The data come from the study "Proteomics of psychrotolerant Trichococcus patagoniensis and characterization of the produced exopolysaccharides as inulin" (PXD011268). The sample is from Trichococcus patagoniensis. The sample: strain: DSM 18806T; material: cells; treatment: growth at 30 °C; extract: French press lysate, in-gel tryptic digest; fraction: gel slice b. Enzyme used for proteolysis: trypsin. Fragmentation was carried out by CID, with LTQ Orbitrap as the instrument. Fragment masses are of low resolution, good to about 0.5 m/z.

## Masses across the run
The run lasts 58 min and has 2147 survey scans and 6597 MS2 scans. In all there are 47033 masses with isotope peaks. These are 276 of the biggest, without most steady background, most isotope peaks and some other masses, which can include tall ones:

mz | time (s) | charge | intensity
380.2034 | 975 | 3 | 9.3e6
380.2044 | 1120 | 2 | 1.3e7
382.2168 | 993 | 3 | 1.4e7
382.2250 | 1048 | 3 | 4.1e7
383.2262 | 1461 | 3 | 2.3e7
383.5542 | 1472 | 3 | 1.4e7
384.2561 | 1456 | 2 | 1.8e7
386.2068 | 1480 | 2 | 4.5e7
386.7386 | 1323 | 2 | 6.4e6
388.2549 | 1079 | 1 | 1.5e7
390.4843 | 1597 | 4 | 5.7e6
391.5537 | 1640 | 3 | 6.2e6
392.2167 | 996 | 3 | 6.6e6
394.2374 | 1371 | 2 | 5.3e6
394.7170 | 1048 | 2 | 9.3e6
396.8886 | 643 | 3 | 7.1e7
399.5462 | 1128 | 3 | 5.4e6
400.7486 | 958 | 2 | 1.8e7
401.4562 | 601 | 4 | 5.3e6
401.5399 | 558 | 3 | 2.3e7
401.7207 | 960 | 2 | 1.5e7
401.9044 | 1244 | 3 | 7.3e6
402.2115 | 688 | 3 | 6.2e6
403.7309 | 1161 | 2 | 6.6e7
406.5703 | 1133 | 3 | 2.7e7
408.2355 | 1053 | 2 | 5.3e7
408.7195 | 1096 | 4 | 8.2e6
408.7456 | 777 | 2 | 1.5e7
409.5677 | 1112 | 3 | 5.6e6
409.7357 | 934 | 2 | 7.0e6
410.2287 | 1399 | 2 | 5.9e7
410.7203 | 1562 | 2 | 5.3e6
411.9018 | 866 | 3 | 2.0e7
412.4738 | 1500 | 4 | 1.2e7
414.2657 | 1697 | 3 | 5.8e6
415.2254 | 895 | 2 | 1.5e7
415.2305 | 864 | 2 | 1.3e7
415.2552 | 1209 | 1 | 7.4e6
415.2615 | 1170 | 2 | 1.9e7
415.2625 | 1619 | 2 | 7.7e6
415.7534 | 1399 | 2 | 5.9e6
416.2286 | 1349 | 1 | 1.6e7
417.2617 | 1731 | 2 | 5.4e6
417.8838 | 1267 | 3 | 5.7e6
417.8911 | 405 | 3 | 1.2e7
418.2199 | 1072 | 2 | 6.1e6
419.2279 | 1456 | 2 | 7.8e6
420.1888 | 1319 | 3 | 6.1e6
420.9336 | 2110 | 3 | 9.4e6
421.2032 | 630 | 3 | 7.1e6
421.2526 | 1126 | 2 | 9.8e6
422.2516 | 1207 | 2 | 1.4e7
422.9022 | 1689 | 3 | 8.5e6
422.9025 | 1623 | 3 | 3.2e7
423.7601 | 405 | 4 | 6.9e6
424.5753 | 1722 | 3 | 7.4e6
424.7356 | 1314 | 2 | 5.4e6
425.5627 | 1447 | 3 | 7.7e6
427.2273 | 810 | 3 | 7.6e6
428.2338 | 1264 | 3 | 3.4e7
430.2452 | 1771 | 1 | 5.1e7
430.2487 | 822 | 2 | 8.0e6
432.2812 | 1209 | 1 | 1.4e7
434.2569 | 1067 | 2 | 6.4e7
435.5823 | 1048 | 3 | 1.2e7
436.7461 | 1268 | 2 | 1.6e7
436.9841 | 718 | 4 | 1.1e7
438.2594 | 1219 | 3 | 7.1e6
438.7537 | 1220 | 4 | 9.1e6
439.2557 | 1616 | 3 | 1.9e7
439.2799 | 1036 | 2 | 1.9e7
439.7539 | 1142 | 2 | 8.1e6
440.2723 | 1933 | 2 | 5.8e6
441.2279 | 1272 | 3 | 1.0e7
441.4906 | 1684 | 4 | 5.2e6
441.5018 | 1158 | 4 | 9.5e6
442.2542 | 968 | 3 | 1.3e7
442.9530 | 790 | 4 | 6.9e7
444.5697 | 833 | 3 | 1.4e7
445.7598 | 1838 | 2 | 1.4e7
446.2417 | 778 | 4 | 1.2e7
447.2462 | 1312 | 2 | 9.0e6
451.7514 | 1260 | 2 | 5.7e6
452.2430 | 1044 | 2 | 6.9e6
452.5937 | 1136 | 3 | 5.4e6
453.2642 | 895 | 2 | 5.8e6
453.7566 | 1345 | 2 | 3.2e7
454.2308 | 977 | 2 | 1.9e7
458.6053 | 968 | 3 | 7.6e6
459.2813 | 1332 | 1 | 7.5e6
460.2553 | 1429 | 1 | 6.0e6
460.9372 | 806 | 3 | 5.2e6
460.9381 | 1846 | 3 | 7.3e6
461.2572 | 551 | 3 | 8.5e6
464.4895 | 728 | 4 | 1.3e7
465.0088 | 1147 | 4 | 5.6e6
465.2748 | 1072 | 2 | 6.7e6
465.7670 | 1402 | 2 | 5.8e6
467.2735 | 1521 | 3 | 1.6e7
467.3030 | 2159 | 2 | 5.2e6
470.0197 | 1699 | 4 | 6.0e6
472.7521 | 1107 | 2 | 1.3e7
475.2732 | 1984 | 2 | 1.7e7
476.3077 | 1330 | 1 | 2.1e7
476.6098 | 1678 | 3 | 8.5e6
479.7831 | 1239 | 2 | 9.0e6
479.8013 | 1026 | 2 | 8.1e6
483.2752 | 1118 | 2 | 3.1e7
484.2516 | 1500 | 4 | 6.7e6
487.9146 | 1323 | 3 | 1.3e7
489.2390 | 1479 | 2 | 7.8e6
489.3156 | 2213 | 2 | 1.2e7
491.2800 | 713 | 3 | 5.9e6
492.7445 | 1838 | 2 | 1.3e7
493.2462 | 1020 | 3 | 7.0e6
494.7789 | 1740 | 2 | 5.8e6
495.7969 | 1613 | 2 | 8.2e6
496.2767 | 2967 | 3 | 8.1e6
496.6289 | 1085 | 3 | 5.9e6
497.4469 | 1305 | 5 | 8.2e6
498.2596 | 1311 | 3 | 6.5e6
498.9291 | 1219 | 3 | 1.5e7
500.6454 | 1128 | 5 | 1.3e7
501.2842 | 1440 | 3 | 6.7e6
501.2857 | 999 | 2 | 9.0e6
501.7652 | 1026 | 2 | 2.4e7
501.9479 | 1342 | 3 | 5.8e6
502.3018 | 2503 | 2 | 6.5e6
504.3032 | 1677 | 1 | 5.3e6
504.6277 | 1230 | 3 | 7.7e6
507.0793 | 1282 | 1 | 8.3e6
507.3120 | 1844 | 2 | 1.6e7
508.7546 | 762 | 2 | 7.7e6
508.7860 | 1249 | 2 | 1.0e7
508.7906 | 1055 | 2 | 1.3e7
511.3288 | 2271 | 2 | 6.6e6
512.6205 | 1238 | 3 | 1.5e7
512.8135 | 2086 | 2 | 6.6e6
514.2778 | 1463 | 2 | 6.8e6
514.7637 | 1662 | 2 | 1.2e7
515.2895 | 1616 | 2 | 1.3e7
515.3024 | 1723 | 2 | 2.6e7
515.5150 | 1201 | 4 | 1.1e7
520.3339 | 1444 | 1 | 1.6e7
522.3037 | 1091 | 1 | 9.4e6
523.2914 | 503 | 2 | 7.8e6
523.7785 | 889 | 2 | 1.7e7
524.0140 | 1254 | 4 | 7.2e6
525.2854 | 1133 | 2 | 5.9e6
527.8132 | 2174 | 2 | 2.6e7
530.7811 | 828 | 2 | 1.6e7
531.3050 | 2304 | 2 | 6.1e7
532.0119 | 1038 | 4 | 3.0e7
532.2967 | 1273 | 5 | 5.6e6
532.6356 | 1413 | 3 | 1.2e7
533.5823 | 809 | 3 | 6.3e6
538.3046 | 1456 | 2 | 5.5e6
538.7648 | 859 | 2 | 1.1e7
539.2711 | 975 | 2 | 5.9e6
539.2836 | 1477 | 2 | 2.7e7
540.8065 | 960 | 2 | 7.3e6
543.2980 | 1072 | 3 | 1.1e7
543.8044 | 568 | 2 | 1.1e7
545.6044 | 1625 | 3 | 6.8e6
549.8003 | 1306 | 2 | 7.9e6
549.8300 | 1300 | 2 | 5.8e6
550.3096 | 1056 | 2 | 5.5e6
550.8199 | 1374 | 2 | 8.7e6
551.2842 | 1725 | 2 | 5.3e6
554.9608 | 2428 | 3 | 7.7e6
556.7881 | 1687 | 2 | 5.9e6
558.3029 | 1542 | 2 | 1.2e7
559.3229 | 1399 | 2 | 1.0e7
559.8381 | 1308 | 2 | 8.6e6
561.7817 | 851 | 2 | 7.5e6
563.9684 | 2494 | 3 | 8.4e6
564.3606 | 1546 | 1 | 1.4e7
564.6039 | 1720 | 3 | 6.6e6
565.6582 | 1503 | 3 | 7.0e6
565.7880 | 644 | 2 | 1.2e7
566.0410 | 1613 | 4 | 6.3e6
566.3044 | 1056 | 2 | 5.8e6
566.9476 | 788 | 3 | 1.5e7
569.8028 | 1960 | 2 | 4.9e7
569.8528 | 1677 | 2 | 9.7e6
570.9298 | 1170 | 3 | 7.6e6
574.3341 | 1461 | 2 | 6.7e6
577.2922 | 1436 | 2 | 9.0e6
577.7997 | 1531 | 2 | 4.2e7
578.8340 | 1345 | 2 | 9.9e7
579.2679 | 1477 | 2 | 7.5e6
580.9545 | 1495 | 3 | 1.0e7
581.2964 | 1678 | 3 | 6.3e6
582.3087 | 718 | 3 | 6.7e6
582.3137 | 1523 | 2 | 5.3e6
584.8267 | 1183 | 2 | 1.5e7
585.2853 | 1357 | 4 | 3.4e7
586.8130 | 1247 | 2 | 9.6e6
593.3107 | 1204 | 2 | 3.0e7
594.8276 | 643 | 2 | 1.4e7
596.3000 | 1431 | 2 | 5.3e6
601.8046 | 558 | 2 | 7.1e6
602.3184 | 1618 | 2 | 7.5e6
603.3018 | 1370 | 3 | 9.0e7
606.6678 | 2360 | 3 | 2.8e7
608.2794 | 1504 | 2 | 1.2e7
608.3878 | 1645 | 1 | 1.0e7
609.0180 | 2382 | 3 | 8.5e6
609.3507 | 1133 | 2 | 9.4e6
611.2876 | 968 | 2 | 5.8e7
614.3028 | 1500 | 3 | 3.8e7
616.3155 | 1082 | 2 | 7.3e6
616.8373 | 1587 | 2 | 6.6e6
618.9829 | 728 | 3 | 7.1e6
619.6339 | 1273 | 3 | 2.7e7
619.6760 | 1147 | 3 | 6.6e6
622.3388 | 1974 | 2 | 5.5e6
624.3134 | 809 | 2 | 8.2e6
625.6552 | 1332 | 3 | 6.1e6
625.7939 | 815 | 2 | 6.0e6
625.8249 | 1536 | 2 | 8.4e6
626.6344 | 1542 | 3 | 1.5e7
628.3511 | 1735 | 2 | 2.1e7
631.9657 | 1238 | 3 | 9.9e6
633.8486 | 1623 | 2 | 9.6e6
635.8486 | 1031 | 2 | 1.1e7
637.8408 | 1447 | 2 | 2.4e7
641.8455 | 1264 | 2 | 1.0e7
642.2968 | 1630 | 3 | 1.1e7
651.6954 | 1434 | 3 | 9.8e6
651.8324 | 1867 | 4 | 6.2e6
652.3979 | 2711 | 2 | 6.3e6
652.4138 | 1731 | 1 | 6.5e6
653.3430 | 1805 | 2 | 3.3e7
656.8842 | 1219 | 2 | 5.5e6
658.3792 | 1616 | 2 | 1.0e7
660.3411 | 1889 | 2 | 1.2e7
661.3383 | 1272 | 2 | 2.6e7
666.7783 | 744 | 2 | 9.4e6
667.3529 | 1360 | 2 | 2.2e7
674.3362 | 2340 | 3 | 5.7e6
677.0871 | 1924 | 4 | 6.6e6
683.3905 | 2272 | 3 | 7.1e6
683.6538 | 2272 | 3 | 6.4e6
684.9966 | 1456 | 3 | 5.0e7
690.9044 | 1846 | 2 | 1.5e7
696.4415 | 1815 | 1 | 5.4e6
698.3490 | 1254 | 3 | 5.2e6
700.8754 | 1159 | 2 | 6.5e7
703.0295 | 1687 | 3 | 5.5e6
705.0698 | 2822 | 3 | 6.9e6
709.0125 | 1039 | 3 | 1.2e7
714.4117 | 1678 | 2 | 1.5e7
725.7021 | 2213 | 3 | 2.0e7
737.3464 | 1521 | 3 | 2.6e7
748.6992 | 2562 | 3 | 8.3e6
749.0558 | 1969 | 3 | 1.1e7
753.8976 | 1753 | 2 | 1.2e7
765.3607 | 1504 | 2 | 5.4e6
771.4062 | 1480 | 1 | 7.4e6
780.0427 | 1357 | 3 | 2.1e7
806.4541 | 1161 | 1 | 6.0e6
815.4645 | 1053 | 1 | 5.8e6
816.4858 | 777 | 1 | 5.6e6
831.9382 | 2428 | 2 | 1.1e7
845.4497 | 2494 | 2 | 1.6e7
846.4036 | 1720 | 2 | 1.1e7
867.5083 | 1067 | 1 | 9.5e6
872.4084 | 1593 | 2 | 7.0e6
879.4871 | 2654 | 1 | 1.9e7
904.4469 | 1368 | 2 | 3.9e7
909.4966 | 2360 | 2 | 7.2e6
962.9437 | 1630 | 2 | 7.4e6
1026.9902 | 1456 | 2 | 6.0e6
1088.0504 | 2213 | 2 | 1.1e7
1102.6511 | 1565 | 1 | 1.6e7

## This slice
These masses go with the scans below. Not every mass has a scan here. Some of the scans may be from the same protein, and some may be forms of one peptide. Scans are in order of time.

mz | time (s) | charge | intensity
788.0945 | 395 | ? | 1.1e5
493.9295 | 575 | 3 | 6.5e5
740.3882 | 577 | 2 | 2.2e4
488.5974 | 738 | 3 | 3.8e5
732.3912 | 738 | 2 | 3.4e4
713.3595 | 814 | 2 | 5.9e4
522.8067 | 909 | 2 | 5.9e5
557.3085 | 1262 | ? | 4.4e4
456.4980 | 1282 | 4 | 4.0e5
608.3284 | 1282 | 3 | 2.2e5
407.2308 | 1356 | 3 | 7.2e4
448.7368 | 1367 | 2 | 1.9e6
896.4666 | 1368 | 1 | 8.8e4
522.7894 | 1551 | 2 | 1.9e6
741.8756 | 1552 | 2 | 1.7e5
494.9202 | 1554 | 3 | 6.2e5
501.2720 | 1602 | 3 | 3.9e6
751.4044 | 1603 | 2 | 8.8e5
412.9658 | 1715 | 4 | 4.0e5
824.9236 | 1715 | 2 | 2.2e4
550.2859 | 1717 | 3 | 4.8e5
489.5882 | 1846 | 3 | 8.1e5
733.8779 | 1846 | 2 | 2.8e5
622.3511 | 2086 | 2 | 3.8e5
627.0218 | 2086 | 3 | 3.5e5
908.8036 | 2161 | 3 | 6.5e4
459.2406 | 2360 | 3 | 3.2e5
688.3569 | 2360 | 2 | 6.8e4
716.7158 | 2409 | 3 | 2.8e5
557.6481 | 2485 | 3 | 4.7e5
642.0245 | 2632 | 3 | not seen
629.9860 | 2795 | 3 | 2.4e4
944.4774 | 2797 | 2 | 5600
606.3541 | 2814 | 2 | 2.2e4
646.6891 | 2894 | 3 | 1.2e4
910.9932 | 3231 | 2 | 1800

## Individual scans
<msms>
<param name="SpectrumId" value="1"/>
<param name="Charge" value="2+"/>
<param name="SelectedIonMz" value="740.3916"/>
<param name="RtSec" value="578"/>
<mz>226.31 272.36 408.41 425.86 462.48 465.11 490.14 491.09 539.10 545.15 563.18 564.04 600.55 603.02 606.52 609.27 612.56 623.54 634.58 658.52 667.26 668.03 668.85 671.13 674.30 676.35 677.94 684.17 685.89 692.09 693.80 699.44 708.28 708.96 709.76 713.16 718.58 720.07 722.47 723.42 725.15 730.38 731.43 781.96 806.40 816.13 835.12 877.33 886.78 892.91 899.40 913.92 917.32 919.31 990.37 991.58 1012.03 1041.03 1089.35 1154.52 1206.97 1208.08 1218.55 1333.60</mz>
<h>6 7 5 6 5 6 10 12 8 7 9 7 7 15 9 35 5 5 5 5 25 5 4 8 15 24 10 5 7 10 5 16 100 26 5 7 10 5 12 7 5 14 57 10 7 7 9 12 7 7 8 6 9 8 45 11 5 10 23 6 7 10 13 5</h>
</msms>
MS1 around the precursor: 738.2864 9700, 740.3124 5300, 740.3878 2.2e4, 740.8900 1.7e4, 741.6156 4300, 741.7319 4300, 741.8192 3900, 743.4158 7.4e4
Putative peptide: M[+15.9949]DKVIAKDTTVDK, probability 99%
Source protein: RNA-binding protein KhpB (khpB, A0A2T5IIM1)
Fragment matches: 563.18 y5; 806.40 y7; 877.33 y8; 990.37 y9; 1089.35 y10; 609.27 y11++; 490.14 b4; 603.02 b5; 674.30 b6; 917.32 b8; 1218.55 b11; 1333.60 b12; 899.40 b8-H2O; 667.26 b12++ or y12++; 731.43 p-H2O++

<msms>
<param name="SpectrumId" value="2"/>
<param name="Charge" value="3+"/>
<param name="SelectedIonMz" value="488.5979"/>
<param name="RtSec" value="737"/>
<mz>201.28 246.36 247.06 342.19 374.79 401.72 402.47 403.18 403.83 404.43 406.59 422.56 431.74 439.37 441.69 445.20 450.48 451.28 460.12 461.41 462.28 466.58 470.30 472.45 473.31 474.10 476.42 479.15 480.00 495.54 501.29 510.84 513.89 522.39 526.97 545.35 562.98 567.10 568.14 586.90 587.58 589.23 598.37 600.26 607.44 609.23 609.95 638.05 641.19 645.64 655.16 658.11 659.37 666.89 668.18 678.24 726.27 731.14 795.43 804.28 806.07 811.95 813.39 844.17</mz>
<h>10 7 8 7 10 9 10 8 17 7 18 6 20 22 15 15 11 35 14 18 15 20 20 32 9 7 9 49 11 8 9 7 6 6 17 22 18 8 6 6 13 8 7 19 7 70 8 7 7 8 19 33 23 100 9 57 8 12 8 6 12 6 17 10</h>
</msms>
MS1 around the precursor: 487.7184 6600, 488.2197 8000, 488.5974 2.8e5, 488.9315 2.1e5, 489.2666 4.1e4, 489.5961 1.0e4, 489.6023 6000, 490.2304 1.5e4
Against scan 1, the neutral mass is about 16.00 Da lighter. The peaks in common include that scan's y5 and y11++. Moved by the same mass: that scan's b6 to 658.11.
Putative peptide: MDKVIAKDTTVDK, probability 99%
Source protein: RNA-binding protein KhpB (khpB, A0A2T5IIM1)
Fragment matches: 562.98 y5; 678.24 y6; 403.83 y7++; 439.37 y8++; 495.54 y9++; 545.35 y10++; 609.23 y11++; 666.89 y12++; 247.06 b2; 658.11 b6; 451.28 b8++; 659.37 b12++; 641.19 b6-NH3

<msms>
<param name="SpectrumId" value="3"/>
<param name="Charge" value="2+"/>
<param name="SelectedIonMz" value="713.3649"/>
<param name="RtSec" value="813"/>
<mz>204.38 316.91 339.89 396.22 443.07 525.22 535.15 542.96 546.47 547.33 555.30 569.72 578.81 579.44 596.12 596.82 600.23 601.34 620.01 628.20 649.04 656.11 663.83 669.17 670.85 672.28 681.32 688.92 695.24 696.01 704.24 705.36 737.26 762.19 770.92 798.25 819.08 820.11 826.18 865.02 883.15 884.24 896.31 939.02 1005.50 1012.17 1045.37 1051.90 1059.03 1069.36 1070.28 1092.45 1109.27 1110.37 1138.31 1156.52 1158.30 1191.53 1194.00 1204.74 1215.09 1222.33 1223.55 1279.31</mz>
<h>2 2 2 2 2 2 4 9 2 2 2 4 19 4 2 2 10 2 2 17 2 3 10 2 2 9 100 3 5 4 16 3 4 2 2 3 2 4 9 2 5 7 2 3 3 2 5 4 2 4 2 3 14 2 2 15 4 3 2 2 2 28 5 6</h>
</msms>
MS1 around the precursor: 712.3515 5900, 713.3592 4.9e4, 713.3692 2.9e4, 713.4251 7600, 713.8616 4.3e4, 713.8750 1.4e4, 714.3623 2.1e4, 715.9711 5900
Putative peptide: VAVSGQM[+15.9949]HGPEIGK, probability 99%
Source protein: Glutamate--tRNA ligase (gltX, A0A2T5IJI4)
Fragment matches: 316.91 y3; 542.96 y5; 600.23 y6; 737.26 y7; 884.24 y8; 1012.17 y9; 1069.36 y10; 535.15 y10++; 1156.52 y11; 578.81 y11++; 628.20 y12++; 663.83 y13++; 826.18 b8; 883.15 b9; 1109.27 b11; 1222.33 b12; 1279.31 b13; 396.22 b5-H2O; 672.28 b7-NH3; 1092.45 b11-NH3; 798.25 a8; 704.24 p-H2O++; 601.34 y6 isotope; 1070.28 y10 isotope; 1110.37 b11 isotope

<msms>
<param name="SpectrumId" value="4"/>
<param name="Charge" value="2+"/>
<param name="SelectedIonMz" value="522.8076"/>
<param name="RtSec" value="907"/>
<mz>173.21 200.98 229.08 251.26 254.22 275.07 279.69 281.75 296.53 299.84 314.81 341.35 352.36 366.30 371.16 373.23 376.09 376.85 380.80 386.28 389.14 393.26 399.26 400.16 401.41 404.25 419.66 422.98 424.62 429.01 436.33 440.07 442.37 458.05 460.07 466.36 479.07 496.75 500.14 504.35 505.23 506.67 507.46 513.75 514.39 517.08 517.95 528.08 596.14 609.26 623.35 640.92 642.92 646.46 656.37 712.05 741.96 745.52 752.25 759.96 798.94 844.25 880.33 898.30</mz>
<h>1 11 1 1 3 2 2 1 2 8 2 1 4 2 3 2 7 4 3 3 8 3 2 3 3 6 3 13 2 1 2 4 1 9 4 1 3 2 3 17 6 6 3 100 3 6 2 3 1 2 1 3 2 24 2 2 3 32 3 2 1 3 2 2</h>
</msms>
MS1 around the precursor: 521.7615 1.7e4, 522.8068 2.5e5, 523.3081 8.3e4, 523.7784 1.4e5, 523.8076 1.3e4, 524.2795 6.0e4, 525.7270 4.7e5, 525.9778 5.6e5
Putative peptide: EAVVEITRK, probability 99%
Source protein: RNA-binding protein KhpB (khpB, A0A2T5IIM1)
Fragment matches: 404.25 y3; 646.46 y5; 745.52 y6; 373.23 y6++; 422.98 y7++; 458.05 y8++; 200.98 b2; 299.84 b3; 399.26 b4; 528.08 b5; 371.16 a4; 513.75 p-H2O++

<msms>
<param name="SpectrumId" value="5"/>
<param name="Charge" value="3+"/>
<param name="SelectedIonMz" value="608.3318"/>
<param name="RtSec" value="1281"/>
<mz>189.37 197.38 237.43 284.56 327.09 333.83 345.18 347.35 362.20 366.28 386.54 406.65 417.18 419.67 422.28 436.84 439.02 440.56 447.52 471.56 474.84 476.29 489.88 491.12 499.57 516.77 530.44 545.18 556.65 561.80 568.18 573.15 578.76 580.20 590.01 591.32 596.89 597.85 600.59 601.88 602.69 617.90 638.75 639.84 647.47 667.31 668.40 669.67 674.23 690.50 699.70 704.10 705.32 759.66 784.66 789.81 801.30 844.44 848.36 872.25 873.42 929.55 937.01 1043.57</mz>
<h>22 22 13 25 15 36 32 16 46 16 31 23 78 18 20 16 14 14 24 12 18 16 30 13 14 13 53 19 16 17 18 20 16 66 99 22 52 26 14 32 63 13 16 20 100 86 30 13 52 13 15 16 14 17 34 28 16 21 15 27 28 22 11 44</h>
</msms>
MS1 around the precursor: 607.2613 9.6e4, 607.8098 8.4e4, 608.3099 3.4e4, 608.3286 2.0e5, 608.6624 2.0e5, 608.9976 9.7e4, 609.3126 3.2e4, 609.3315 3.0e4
Putative peptide: VRYAPSPTGNLHIGNAR, probability 99%
Source protein: Glutamate--tRNA ligase (gltX, A0A2T5IJI4)
Fragment matches: 417.18 y4; 530.44 y5; 667.31 y6; 476.29 y9++; 784.66 y15++; 674.23 b6; 872.25 b8; 436.84 b8++; 929.55 b9; 1043.57 b10; 578.76 b11++; 647.47 b12++; 704.10 b13++; 789.81 b15++; 602.69 p-H2O+++; 668.40 y6 isotope

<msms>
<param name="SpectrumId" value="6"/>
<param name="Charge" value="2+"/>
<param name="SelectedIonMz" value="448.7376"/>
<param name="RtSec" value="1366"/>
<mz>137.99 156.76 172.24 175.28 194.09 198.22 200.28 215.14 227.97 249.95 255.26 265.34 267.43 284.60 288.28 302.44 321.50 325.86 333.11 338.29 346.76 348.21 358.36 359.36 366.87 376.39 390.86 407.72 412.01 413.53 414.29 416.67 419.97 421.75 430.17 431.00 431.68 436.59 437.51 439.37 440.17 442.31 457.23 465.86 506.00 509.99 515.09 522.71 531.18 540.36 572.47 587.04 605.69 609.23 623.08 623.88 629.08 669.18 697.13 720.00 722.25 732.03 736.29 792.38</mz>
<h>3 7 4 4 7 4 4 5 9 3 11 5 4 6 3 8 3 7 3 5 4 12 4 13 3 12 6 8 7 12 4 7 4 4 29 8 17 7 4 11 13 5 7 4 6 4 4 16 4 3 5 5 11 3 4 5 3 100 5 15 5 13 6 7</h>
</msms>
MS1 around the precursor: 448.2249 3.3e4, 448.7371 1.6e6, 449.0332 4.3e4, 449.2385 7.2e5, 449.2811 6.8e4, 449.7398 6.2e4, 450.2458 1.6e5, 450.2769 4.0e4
Putative peptide: NLYM[+15.9949]AIR, probability 95%
Source protein: Glutamate--tRNA ligase (gltX, A0A2T5IJI4)
Fragment matches: 288.28 y2; 359.36 y3; 669.18 y5; 227.97 b2; 609.23 b5; 722.25 b6; 439.37 p-H2O++

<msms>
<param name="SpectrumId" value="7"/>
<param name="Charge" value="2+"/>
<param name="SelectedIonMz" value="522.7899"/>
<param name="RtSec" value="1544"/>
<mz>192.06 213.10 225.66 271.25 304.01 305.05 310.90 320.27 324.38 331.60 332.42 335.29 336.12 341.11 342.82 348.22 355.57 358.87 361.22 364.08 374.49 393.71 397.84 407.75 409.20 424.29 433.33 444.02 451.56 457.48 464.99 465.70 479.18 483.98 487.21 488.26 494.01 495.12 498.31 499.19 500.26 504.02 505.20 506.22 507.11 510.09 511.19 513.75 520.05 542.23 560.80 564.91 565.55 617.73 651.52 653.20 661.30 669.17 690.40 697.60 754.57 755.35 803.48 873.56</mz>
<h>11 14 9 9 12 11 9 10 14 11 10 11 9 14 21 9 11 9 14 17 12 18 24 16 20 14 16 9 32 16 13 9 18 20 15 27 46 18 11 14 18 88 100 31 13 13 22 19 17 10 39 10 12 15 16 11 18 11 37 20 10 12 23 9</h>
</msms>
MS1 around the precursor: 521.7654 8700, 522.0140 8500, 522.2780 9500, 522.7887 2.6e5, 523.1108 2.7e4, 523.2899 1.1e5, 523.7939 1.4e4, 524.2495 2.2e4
Putative peptide: AAVLESIADR, probability 99%
Source protein: RNA-binding protein KhpB (khpB, A0A2T5IIM1)
Fragment matches: 361.22 y3; 690.40 y6; 803.48 y7; 451.56 y8++; 755.35 b8; 513.75 p-H2O++

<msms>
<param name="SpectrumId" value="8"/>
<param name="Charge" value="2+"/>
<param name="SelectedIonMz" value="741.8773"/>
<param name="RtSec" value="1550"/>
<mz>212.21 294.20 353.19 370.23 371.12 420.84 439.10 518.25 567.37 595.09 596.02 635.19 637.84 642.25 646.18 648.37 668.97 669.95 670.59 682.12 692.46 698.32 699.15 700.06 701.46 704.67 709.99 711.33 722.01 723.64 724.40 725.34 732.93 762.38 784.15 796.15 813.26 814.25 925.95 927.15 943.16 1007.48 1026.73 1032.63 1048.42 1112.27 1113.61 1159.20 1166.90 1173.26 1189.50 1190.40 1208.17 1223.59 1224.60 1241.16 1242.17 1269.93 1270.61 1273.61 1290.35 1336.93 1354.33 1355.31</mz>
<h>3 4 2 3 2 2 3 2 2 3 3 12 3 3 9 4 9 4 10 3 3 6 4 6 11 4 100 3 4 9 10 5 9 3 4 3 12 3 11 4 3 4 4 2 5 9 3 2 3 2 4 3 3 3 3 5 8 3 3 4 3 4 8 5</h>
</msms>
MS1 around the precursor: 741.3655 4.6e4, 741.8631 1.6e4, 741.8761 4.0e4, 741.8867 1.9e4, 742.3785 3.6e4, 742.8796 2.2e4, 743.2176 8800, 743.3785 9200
Putative peptide: KLEWINNQYM[+15.9949]K, probability 99%
Source protein: Glutamate--tRNA ligase (gltX, A0A2T5IJI4)
Fragment matches: 813.26 y6; 925.95 y7; 1112.27 y8; 1354.33 y10; 784.15 b6; 1189.50 b9; 682.12 y5-NH3; 796.15 y6-NH3; 668.97 b10++ or y10-H2O++; 732.93 p-H2O++; 814.25 y6 isotope; 927.15 y7 isotope; 1190.40 b9 isotope; 1355.31 y10 isotope

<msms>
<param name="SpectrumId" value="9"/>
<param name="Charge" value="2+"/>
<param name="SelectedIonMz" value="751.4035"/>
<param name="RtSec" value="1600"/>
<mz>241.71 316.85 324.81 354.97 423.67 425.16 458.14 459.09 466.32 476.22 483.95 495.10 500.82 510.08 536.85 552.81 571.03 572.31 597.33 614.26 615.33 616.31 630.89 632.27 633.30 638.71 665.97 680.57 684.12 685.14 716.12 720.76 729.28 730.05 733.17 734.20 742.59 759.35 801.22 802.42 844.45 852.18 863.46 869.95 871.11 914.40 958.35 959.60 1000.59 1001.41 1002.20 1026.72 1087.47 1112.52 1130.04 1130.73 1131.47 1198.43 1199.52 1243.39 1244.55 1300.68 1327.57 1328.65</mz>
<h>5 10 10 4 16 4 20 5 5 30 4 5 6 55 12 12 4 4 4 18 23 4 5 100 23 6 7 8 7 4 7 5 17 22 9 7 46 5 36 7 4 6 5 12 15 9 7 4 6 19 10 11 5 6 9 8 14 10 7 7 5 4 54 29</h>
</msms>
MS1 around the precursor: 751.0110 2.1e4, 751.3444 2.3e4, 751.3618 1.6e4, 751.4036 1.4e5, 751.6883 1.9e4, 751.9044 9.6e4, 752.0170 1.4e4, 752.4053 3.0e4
Putative peptide: AAVLESIADRTAER, probability 99%
Source protein: RNA-binding protein KhpB (khpB, A0A2T5IIM1)
Fragment matches: 476.22 y4; 632.27 y5; 510.08 y9++; 630.89 y11++; 680.57 y12++; 1198.43 b12; 1327.57 b13; 458.14 y4-H2O; 614.26 y5-H2O; 615.33 y5-NH3; 729.28 y6-H2O; 914.40 y8-NH3; 1000.59 y9-H2O; 1001.41 y9-NH3; 742.59 p-H2O++; 616.31 y5-NH3 isotope; 633.30 y5 isotope; 1199.52 b12 isotope; 1328.65 b13 isotope

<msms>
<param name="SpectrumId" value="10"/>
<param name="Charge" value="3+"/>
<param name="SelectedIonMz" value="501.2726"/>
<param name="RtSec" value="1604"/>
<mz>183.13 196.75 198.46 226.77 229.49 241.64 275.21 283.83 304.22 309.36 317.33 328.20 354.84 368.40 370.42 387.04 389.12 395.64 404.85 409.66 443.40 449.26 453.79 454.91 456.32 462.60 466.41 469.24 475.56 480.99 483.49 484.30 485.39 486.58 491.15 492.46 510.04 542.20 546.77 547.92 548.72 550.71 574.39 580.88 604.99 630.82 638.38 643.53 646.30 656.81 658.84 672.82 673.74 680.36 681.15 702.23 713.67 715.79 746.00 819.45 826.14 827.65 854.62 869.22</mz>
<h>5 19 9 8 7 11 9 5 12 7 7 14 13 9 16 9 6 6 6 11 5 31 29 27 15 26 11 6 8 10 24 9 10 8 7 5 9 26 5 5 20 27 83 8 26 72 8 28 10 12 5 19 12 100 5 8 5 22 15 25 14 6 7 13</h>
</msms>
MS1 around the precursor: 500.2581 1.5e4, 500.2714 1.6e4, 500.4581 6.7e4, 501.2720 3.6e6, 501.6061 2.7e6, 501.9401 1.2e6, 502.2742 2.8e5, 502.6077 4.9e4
Same neutral mass as scan 9, in a different charge state and at about the same time. The peaks in common include that scan's y9++, y11++ and y12++.
Putative peptide: AAVLESIADRTAER, probability 99%
Source protein: RNA-binding protein KhpB (khpB, A0A2T5IIM1)
Fragment matches: 304.22 y2; 409.66 y7++; 510.04 y9++; 574.39 y10++; 630.82 y11++; 680.36 y12++; 715.79 y13++; 456.32 a5; 466.41 y8++ or b5-H2O

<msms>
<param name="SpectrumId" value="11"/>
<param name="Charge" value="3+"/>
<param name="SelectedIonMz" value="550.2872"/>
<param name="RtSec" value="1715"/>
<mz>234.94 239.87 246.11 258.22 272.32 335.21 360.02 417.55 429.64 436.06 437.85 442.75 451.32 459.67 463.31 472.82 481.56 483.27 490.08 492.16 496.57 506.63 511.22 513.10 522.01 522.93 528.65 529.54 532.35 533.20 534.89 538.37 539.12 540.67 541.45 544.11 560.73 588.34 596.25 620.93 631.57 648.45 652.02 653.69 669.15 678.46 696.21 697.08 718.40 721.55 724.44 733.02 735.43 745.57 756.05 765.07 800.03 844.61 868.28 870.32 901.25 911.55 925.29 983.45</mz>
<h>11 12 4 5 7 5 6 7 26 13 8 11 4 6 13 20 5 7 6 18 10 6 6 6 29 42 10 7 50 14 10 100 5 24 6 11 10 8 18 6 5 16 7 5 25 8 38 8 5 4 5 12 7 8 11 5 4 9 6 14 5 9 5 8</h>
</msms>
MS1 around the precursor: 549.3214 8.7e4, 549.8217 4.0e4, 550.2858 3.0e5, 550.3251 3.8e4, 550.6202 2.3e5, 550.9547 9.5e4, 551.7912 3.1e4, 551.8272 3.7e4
Putative peptide: EKSLAHLNSFLDKM[+15.9949], probability 99%
Source protein: Glutamate--tRNA ligase (gltX, A0A2T5IJI4)
Fragment matches: 522.01 y4; 669.15 y5; 756.05 y6; 870.32 y7; 983.45 y8; 492.16 y8++; 560.73 y9++; 596.25 y10++; 696.21 y12++; 678.46 b12++; 239.87 b2-H2O; 544.11 p-H2O+++

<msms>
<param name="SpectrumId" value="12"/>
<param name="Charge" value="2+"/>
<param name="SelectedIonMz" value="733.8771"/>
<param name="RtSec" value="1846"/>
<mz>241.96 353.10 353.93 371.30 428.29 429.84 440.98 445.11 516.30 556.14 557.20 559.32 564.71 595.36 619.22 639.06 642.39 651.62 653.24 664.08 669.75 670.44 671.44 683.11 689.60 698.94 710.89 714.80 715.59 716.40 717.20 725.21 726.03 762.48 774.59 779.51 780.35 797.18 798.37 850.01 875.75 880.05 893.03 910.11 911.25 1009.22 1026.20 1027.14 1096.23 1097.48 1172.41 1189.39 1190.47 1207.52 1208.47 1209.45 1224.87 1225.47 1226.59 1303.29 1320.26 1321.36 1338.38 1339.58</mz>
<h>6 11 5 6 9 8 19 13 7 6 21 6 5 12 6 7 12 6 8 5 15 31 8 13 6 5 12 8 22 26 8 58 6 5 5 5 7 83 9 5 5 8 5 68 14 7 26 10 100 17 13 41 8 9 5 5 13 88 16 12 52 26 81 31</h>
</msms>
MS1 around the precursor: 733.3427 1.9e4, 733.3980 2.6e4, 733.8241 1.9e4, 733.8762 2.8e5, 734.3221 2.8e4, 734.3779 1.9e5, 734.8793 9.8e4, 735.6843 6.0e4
Compared with scan 8, this peptide measures about 16.00 Da lighter. The peaks in common include that scan's b9. Moved by the same mass: scan 8's y6 to 797.18, y7 to 910.11, y8 to 1096.23, y10 to 1338.38.
Putative peptide: KLEWINNQYMK, probability 99%
Source protein: Glutamate--tRNA ligase (gltX, A0A2T5IJI4)
Fragment matches: 440.98 y3; 683.11 y5; 797.18 y6; 910.11 y7; 1096.23 y8; 1225.47 y9; 1338.38 y10; 669.75 y10++; 241.96 b2; 557.20 b4; 670.44 b5; 1026.20 b8; 1189.39 b9; 595.36 b9++; 1320.26 b10; 353.10 b3-H2O; 653.24 b5-NH3; 1009.22 b8-NH3; 1172.41 b9-NH3; 1303.29 b10-NH3; 671.44 b5 isotope; 798.37 y6 isotope; 911.25 y7 isotope; 1027.14 b8 isotope; 1190.47 b9 isotope; 1226.59 y9 isotope; 1321.36 b10 isotope

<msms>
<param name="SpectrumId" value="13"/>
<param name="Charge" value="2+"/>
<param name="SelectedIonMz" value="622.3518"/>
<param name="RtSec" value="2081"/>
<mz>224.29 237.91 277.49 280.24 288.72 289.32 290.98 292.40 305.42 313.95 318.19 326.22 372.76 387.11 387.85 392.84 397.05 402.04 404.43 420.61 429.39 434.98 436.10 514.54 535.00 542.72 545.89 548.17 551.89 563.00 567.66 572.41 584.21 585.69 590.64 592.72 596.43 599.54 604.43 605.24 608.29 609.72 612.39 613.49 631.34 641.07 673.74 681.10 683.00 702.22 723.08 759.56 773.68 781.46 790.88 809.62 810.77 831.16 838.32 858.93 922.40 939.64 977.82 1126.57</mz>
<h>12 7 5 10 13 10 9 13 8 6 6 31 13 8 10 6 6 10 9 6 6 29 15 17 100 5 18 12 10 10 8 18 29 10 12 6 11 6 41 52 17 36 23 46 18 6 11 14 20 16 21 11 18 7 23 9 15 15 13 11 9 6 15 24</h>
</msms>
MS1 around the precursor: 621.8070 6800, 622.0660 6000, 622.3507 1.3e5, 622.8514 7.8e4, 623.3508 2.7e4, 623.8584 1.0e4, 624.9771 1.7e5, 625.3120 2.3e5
Putative peptide: RPM[+15.9949]IVPVIM[+15.9949]GV, probability 98%
Source protein: Ribonuclease J (rnj, A0A2T5IRA8)
Fragment matches: 434.98 y4; 631.34 y6; 809.62 b7; 922.40 b8; 1126.57 b10; 781.46 a7; 613.49 p-H2O++

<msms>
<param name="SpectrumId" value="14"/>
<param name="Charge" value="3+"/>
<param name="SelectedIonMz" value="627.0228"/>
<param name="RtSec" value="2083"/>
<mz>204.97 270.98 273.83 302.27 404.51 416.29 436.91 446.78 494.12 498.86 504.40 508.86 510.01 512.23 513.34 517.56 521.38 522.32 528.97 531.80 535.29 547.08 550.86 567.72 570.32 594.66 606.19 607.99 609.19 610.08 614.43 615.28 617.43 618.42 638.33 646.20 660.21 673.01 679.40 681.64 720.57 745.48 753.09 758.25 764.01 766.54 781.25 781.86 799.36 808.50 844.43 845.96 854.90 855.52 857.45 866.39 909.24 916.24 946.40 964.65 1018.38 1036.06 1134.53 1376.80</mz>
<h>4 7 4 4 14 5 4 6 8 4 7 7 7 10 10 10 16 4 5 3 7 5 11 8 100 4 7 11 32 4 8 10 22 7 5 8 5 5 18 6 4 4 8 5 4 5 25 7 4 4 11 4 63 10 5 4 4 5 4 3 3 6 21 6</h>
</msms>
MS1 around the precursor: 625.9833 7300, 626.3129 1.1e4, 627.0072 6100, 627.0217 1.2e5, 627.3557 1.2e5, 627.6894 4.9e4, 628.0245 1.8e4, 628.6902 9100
Compared with scan 4, the neutral mass is about 834.45 Da heavier. The peaks in common include that scan's y5 and y6. Moved by the same mass: scan 4's b3 to 1134.53 (b11 here).
Putative peptide: GIFGFGQKEAVVEITRK, probability 99%
Source protein: RNA-binding protein KhpB (khpB, A0A2T5IIM1)
Fragment matches: 646.20 y5; 745.48 y6; 844.43 y7; 679.40 y12++; 753.09 y13++; 781.25 y14++; 521.38 y14+++; 854.90 y15++; 570.32 y15+++; 1134.53 b11; 567.72 b11++; 617.43 b12++; 946.40 b9-H2O

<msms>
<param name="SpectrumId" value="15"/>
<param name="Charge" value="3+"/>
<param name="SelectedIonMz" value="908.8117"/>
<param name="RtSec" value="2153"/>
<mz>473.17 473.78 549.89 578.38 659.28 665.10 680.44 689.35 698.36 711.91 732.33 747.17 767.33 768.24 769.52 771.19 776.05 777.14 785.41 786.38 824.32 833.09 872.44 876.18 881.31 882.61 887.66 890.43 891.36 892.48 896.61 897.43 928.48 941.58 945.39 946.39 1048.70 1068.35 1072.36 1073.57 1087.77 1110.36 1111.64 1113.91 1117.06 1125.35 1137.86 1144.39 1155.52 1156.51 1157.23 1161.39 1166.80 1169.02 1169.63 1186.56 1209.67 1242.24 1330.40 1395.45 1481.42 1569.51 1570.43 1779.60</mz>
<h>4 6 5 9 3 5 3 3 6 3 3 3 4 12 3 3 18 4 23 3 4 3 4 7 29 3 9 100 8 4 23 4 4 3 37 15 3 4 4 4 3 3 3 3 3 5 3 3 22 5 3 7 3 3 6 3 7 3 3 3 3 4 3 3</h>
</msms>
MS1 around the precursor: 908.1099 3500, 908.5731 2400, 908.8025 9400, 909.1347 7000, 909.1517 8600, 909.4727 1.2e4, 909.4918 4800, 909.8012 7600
Putative peptide: QISIHPGDTVIFSSSPIPGNTTSVNR, probability 90%
Source protein: Ribonuclease J (rnj, A0A2T5IRA8)
Fragment matches: 945.39 y9; 473.17 y9++; 1155.52 y11; 578.38 y11++; 1073.57 y21++; 1161.39 b11; 1395.45 b13; 698.36 b13++; 1569.51 b15; 785.41 b15++; 890.43 b17++; 1125.35 b22++; 1169.02 b23++; 1144.39 b11-NH3; 881.31 b17-H2O++; 946.39 y9 isotope; 1156.51 y11 isotope; 1570.43 b15 isotope

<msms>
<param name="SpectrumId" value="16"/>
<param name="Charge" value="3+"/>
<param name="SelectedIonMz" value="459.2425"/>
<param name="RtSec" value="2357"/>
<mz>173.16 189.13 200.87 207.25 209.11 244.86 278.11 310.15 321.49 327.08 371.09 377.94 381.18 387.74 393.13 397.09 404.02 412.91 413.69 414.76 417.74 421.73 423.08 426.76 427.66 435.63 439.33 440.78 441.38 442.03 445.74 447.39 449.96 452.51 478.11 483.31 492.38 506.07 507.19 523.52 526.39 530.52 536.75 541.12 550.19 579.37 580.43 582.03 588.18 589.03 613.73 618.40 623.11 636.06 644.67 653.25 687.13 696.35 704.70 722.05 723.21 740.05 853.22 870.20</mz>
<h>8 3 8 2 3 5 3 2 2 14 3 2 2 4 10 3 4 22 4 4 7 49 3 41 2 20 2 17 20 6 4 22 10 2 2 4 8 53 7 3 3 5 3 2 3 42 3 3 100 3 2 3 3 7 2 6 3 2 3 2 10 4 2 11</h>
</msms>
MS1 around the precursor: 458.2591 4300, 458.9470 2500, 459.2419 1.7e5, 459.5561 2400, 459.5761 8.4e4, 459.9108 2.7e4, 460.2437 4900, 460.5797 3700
Putative peptide: SLAHLNSFLDKM, probability 99%
Source protein: Glutamate--tRNA ligase (gltX, A0A2T5IJI4)
Fragment matches: 278.11 y2; 393.13 y3; 506.07 y4; 653.25 y5; 327.08 y5++; 740.05 y6; 588.18 y10++; 644.67 y11++; 200.87 b2; 723.21 b7; 870.20 b8; 435.63 b8++; 579.37 y10-H2O++; 507.19 y4 isotope

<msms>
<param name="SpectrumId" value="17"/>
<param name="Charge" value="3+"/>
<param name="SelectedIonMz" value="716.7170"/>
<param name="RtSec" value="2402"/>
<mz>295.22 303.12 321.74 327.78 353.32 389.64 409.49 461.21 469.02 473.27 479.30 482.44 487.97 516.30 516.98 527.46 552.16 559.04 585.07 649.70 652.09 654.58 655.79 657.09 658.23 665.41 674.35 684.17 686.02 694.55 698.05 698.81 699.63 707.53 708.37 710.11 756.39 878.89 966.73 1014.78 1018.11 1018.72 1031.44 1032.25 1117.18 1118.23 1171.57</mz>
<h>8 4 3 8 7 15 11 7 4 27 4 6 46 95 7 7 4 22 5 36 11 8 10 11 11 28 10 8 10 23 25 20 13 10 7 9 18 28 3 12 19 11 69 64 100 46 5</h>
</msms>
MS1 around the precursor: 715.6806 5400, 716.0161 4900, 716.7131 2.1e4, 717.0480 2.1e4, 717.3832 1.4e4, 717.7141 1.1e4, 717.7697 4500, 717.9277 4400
Putative peptide: unassigned

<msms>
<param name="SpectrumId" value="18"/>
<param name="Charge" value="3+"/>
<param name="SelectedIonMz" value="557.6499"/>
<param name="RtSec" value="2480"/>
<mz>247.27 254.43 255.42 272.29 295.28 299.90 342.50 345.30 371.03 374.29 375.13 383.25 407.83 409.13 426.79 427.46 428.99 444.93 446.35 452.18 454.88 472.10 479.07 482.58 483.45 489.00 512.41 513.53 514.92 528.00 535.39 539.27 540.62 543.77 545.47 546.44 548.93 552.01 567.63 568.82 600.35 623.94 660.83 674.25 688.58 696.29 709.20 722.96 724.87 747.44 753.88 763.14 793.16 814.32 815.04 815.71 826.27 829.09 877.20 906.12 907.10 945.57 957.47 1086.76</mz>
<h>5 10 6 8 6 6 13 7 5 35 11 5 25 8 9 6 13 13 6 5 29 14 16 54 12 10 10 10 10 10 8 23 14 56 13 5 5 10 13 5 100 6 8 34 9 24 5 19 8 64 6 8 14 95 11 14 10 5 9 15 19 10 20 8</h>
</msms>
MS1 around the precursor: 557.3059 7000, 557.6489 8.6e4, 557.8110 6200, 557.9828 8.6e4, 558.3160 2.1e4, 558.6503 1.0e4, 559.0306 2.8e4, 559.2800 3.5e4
Putative peptide: QPVFLEPLPAFERK, probability 99%
Source protein: RNA-binding protein KhpB (khpB, A0A2T5IIM1)
Fragment matches: 747.44 y6; 374.29 y6++; 957.47 y8; 479.07 y8++; 1086.76 y9; 543.77 y9++; 600.35 y10++; 674.25 y11++; 482.58 y12+++; 472.10 b4; 696.29 b6-H2O; 753.88 b13-H2O++

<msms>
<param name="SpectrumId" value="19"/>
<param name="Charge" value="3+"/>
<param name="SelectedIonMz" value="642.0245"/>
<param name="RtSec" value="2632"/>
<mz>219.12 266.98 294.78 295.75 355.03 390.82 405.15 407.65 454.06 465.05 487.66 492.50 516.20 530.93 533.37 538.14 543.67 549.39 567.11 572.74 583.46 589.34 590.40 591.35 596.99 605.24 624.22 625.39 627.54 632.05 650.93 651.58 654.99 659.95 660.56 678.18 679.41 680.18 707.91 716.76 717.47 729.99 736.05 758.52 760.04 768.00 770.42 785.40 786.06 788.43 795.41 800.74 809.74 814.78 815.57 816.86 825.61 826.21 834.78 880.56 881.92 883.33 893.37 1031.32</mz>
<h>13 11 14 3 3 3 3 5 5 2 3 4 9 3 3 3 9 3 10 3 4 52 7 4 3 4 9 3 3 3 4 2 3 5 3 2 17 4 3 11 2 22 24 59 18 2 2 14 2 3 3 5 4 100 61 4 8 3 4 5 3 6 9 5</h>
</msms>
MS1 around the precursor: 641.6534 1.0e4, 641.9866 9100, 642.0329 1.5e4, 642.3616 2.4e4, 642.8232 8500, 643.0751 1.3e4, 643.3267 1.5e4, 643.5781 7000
Putative peptide: GTPVVIGRLPEEALSVMR, probability 90%
Source protein: Dihydrofolate synthase/folylpolyglutamate synthase (C8U37_101149, A0A2T5IR60)
Fragment matches: 405.15 y3; 605.24 y5; 1031.32 y9; 516.20 y9++; 572.74 y10++; 679.41 y12++; 736.05 y13++; 785.40 y14++; 834.78 y15++; 883.33 y16++; 589.34 y16+++; 355.03 b4; 454.06 b5; 567.11 b6; 624.22 b7; 893.37 b9; 716.76 b14++; 760.04 b15++; 625.39 b7 isotope

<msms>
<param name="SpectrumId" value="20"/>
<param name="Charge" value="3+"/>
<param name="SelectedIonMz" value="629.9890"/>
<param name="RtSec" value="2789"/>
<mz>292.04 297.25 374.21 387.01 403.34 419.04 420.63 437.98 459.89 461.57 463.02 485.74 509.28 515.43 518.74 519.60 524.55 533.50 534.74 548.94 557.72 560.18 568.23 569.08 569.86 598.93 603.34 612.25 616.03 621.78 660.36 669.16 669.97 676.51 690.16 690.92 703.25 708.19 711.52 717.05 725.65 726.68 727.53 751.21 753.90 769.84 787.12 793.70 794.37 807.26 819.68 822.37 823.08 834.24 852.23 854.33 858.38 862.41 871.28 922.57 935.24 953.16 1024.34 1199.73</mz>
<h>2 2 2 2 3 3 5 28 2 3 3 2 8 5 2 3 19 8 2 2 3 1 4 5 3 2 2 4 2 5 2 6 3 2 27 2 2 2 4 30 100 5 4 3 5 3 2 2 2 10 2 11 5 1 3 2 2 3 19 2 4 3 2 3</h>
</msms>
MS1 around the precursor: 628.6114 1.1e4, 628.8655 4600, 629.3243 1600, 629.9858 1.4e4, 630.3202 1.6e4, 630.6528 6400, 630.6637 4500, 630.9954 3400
Putative peptide: DHSNILGDTLAEIAYQK, probability 99%
Source protein: Dihydrofolate synthase/folylpolyglutamate synthase (C8U37_101149, A0A2T5IR60)
Fragment matches: 437.98 y3; 509.28 y4; 751.21 y6; 822.37 y7; 518.74 y9++; 852.23 b8; 953.16 b9; 569.08 b11++; 690.16 b13++; 725.65 b14++; 807.26 b15++; 871.28 b16++; 524.55 b10-H2O++

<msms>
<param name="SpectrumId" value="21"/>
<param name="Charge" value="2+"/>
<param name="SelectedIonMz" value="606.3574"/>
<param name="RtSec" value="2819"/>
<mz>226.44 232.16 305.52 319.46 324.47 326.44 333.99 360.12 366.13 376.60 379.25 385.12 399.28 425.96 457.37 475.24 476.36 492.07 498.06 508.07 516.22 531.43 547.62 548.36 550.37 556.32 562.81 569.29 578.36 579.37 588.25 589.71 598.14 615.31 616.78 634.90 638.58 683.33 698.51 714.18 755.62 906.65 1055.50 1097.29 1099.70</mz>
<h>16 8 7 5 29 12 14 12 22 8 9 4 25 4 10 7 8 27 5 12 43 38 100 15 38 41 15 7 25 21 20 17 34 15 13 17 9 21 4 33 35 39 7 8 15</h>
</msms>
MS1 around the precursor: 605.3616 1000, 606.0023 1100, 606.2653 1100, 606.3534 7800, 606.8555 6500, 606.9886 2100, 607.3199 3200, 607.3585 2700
Putative peptide: RPMIVPVIMGV, probability 95%
Source protein: Ribonuclease J (rnj, A0A2T5IRA8)
Fragment matches: 615.31 y6; 714.18 y7; 1055.50 y10; 385.12 b3; 498.06 b4; 906.65 b8; 569.29 a5; 598.14 p-NH3++

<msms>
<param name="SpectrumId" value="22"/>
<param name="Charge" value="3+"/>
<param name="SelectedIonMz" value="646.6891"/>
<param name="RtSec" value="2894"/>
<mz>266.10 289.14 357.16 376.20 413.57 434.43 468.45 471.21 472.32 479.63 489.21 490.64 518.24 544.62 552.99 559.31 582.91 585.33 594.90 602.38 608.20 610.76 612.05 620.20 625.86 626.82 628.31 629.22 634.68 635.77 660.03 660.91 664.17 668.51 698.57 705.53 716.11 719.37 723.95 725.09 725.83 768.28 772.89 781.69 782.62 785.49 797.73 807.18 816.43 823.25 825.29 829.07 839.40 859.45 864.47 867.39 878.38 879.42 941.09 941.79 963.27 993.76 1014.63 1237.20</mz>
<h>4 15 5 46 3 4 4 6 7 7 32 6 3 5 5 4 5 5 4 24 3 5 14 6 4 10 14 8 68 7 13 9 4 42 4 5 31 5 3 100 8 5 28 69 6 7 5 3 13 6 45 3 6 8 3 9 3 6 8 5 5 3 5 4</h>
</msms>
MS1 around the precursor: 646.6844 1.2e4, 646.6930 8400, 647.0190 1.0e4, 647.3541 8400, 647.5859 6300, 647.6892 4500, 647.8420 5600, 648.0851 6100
Putative peptide: QHIYDPLIDQLLLSNR, probability 99%
Source protein: Glutamate--tRNA ligase (gltX, A0A2T5IJI4)
Fragment matches: 289.14 y2; 376.20 y3; 489.21 y4; 602.38 y5; 266.10 b2; 867.39 b7; 612.05 b10++; 668.51 b11++; 725.09 b12++; 781.69 b13++; 825.29 b14++; 585.33 y5-NH3; 660.03 b11-H2O++; 772.89 b13-H2O++; 816.43 b14-H2O++; 839.40 a7

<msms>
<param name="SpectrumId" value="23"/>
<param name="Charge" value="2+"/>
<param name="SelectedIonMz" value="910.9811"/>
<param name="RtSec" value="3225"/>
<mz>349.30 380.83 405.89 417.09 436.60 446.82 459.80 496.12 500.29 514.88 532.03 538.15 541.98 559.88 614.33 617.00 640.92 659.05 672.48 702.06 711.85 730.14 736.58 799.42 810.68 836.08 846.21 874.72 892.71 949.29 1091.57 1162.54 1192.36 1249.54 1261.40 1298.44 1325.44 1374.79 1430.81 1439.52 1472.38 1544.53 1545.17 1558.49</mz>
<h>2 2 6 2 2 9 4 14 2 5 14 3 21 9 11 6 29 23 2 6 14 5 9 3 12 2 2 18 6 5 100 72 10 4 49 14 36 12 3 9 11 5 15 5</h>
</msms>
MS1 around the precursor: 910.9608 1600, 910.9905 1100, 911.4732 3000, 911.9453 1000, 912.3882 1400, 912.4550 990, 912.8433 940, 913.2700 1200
Putative peptide: ELGFIVAPDDLFIDTR, probability 90%
Source protein: Ribonuclease J (rnj, A0A2T5IRA8)
Fragment matches: 1091.57 y9; 1162.54 y10; 1261.40 y11; 1374.79 y12; 446.82 b4; 559.88 b5; 659.05 b6; 730.14 b7; 541.98 b5-H2O; 640.92 b6-H2O; 532.03 a5; 702.06 a7; 799.42 a8

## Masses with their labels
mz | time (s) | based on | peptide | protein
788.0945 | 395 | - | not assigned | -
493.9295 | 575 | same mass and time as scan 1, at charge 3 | M[+15.9949]DKVIAKDTTVDK | khpB
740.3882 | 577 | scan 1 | M[+15.9949]DKVIAKDTTVDK | khpB
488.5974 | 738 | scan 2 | MDKVIAKDTTVDK | khpB
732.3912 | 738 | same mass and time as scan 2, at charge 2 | MDKVIAKDTTVDK | khpB
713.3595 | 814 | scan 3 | VAVSGQM[+15.9949]HGPEIGK | gltX
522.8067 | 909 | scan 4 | EAVVEITRK | khpB
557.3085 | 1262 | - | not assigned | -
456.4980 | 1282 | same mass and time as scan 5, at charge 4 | VRYAPSPTGNLHIGNAR | gltX
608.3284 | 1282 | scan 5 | VRYAPSPTGNLHIGNAR | gltX
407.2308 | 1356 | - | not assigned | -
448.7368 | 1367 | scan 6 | NLYM[+15.9949]AIR | gltX
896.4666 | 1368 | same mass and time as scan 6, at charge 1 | NLYM[+15.9949]AIR | gltX
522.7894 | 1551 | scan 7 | AAVLESIADR | khpB
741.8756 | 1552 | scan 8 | KLEWINNQYM[+15.9949]K | gltX
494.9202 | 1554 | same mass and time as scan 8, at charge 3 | KLEWINNQYM[+15.9949]K | gltX
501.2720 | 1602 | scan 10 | AAVLESIADRTAER | khpB
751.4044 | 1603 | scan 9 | AAVLESIADRTAER | khpB
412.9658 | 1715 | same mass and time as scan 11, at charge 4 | EKSLAHLNSFLDKM[+15.9949] | gltX
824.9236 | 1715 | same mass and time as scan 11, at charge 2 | EKSLAHLNSFLDKM[+15.9949] | gltX
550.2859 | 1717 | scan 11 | EKSLAHLNSFLDKM[+15.9949] | gltX
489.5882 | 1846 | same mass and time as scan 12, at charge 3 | KLEWINNQYMK | gltX
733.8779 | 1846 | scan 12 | KLEWINNQYMK | gltX
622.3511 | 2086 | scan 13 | RPM[+15.9949]IVPVIM[+15.9949]GV | rnj
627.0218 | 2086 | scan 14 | GIFGFGQKEAVVEITRK | khpB
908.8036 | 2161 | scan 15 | QISIHPGDTVIFSSSPIPGNTTSVNR | rnj
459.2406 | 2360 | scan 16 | SLAHLNSFLDKM | gltX
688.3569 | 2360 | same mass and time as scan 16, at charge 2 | SLAHLNSFLDKM | gltX
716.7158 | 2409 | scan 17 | not assigned | -
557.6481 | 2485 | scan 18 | QPVFLEPLPAFERK | khpB
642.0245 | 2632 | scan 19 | GTPVVIGRLPEEALSVMR | Dihydrofolate synthase/folylpolyglutamate synthase (A0A2T5IR60)
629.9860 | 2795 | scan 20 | DHSNILGDTLAEIAYQK | Dihydrofolate synthase/folylpolyglutamate synthase (A0A2T5IR60)
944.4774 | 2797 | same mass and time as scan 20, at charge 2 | DHSNILGDTLAEIAYQK | Dihydrofolate synthase/folylpolyglutamate synthase (A0A2T5IR60)
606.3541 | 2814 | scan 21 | RPMIVPVIMGV | rnj
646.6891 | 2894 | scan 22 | QHIYDPLIDQLLLSNR | gltX
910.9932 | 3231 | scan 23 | ELGFIVAPDDLFIDTR | rnj

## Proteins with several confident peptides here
- Scans 1, 2, 4, 7, 9, 10, 14 and 18: 6 peptides of RNA-binding protein KhpB (khpB, A0A2T5IIM1). These scans cover residues 1-13, 40-56, 208-221 and 227-240 of its 271 residues.
- Scans 3, 5, 6, 8, 11, 12, 16 and 22: 7 peptides of Glutamate--tRNA ligase (gltX, A0A2T5IJI4). These scans cover residues 7-23, 89-104, 322-332, 448-468 and 476-489 of its 489 residues.
- Scans 13, 15, 21 and 23: 3 peptides of Ribonuclease J (rnj, A0A2T5IRA8). These scans cover residues 270-285, 320-345 and 548-558 of its 558 residues.
- Scans 19 and 20: 2 peptides of Dihydrofolate synthase/folylpolyglutamate synthase (C8U37_101149, A0A2T5IR60). These scans cover residues 170-186 and 193-210 of its 436 residues.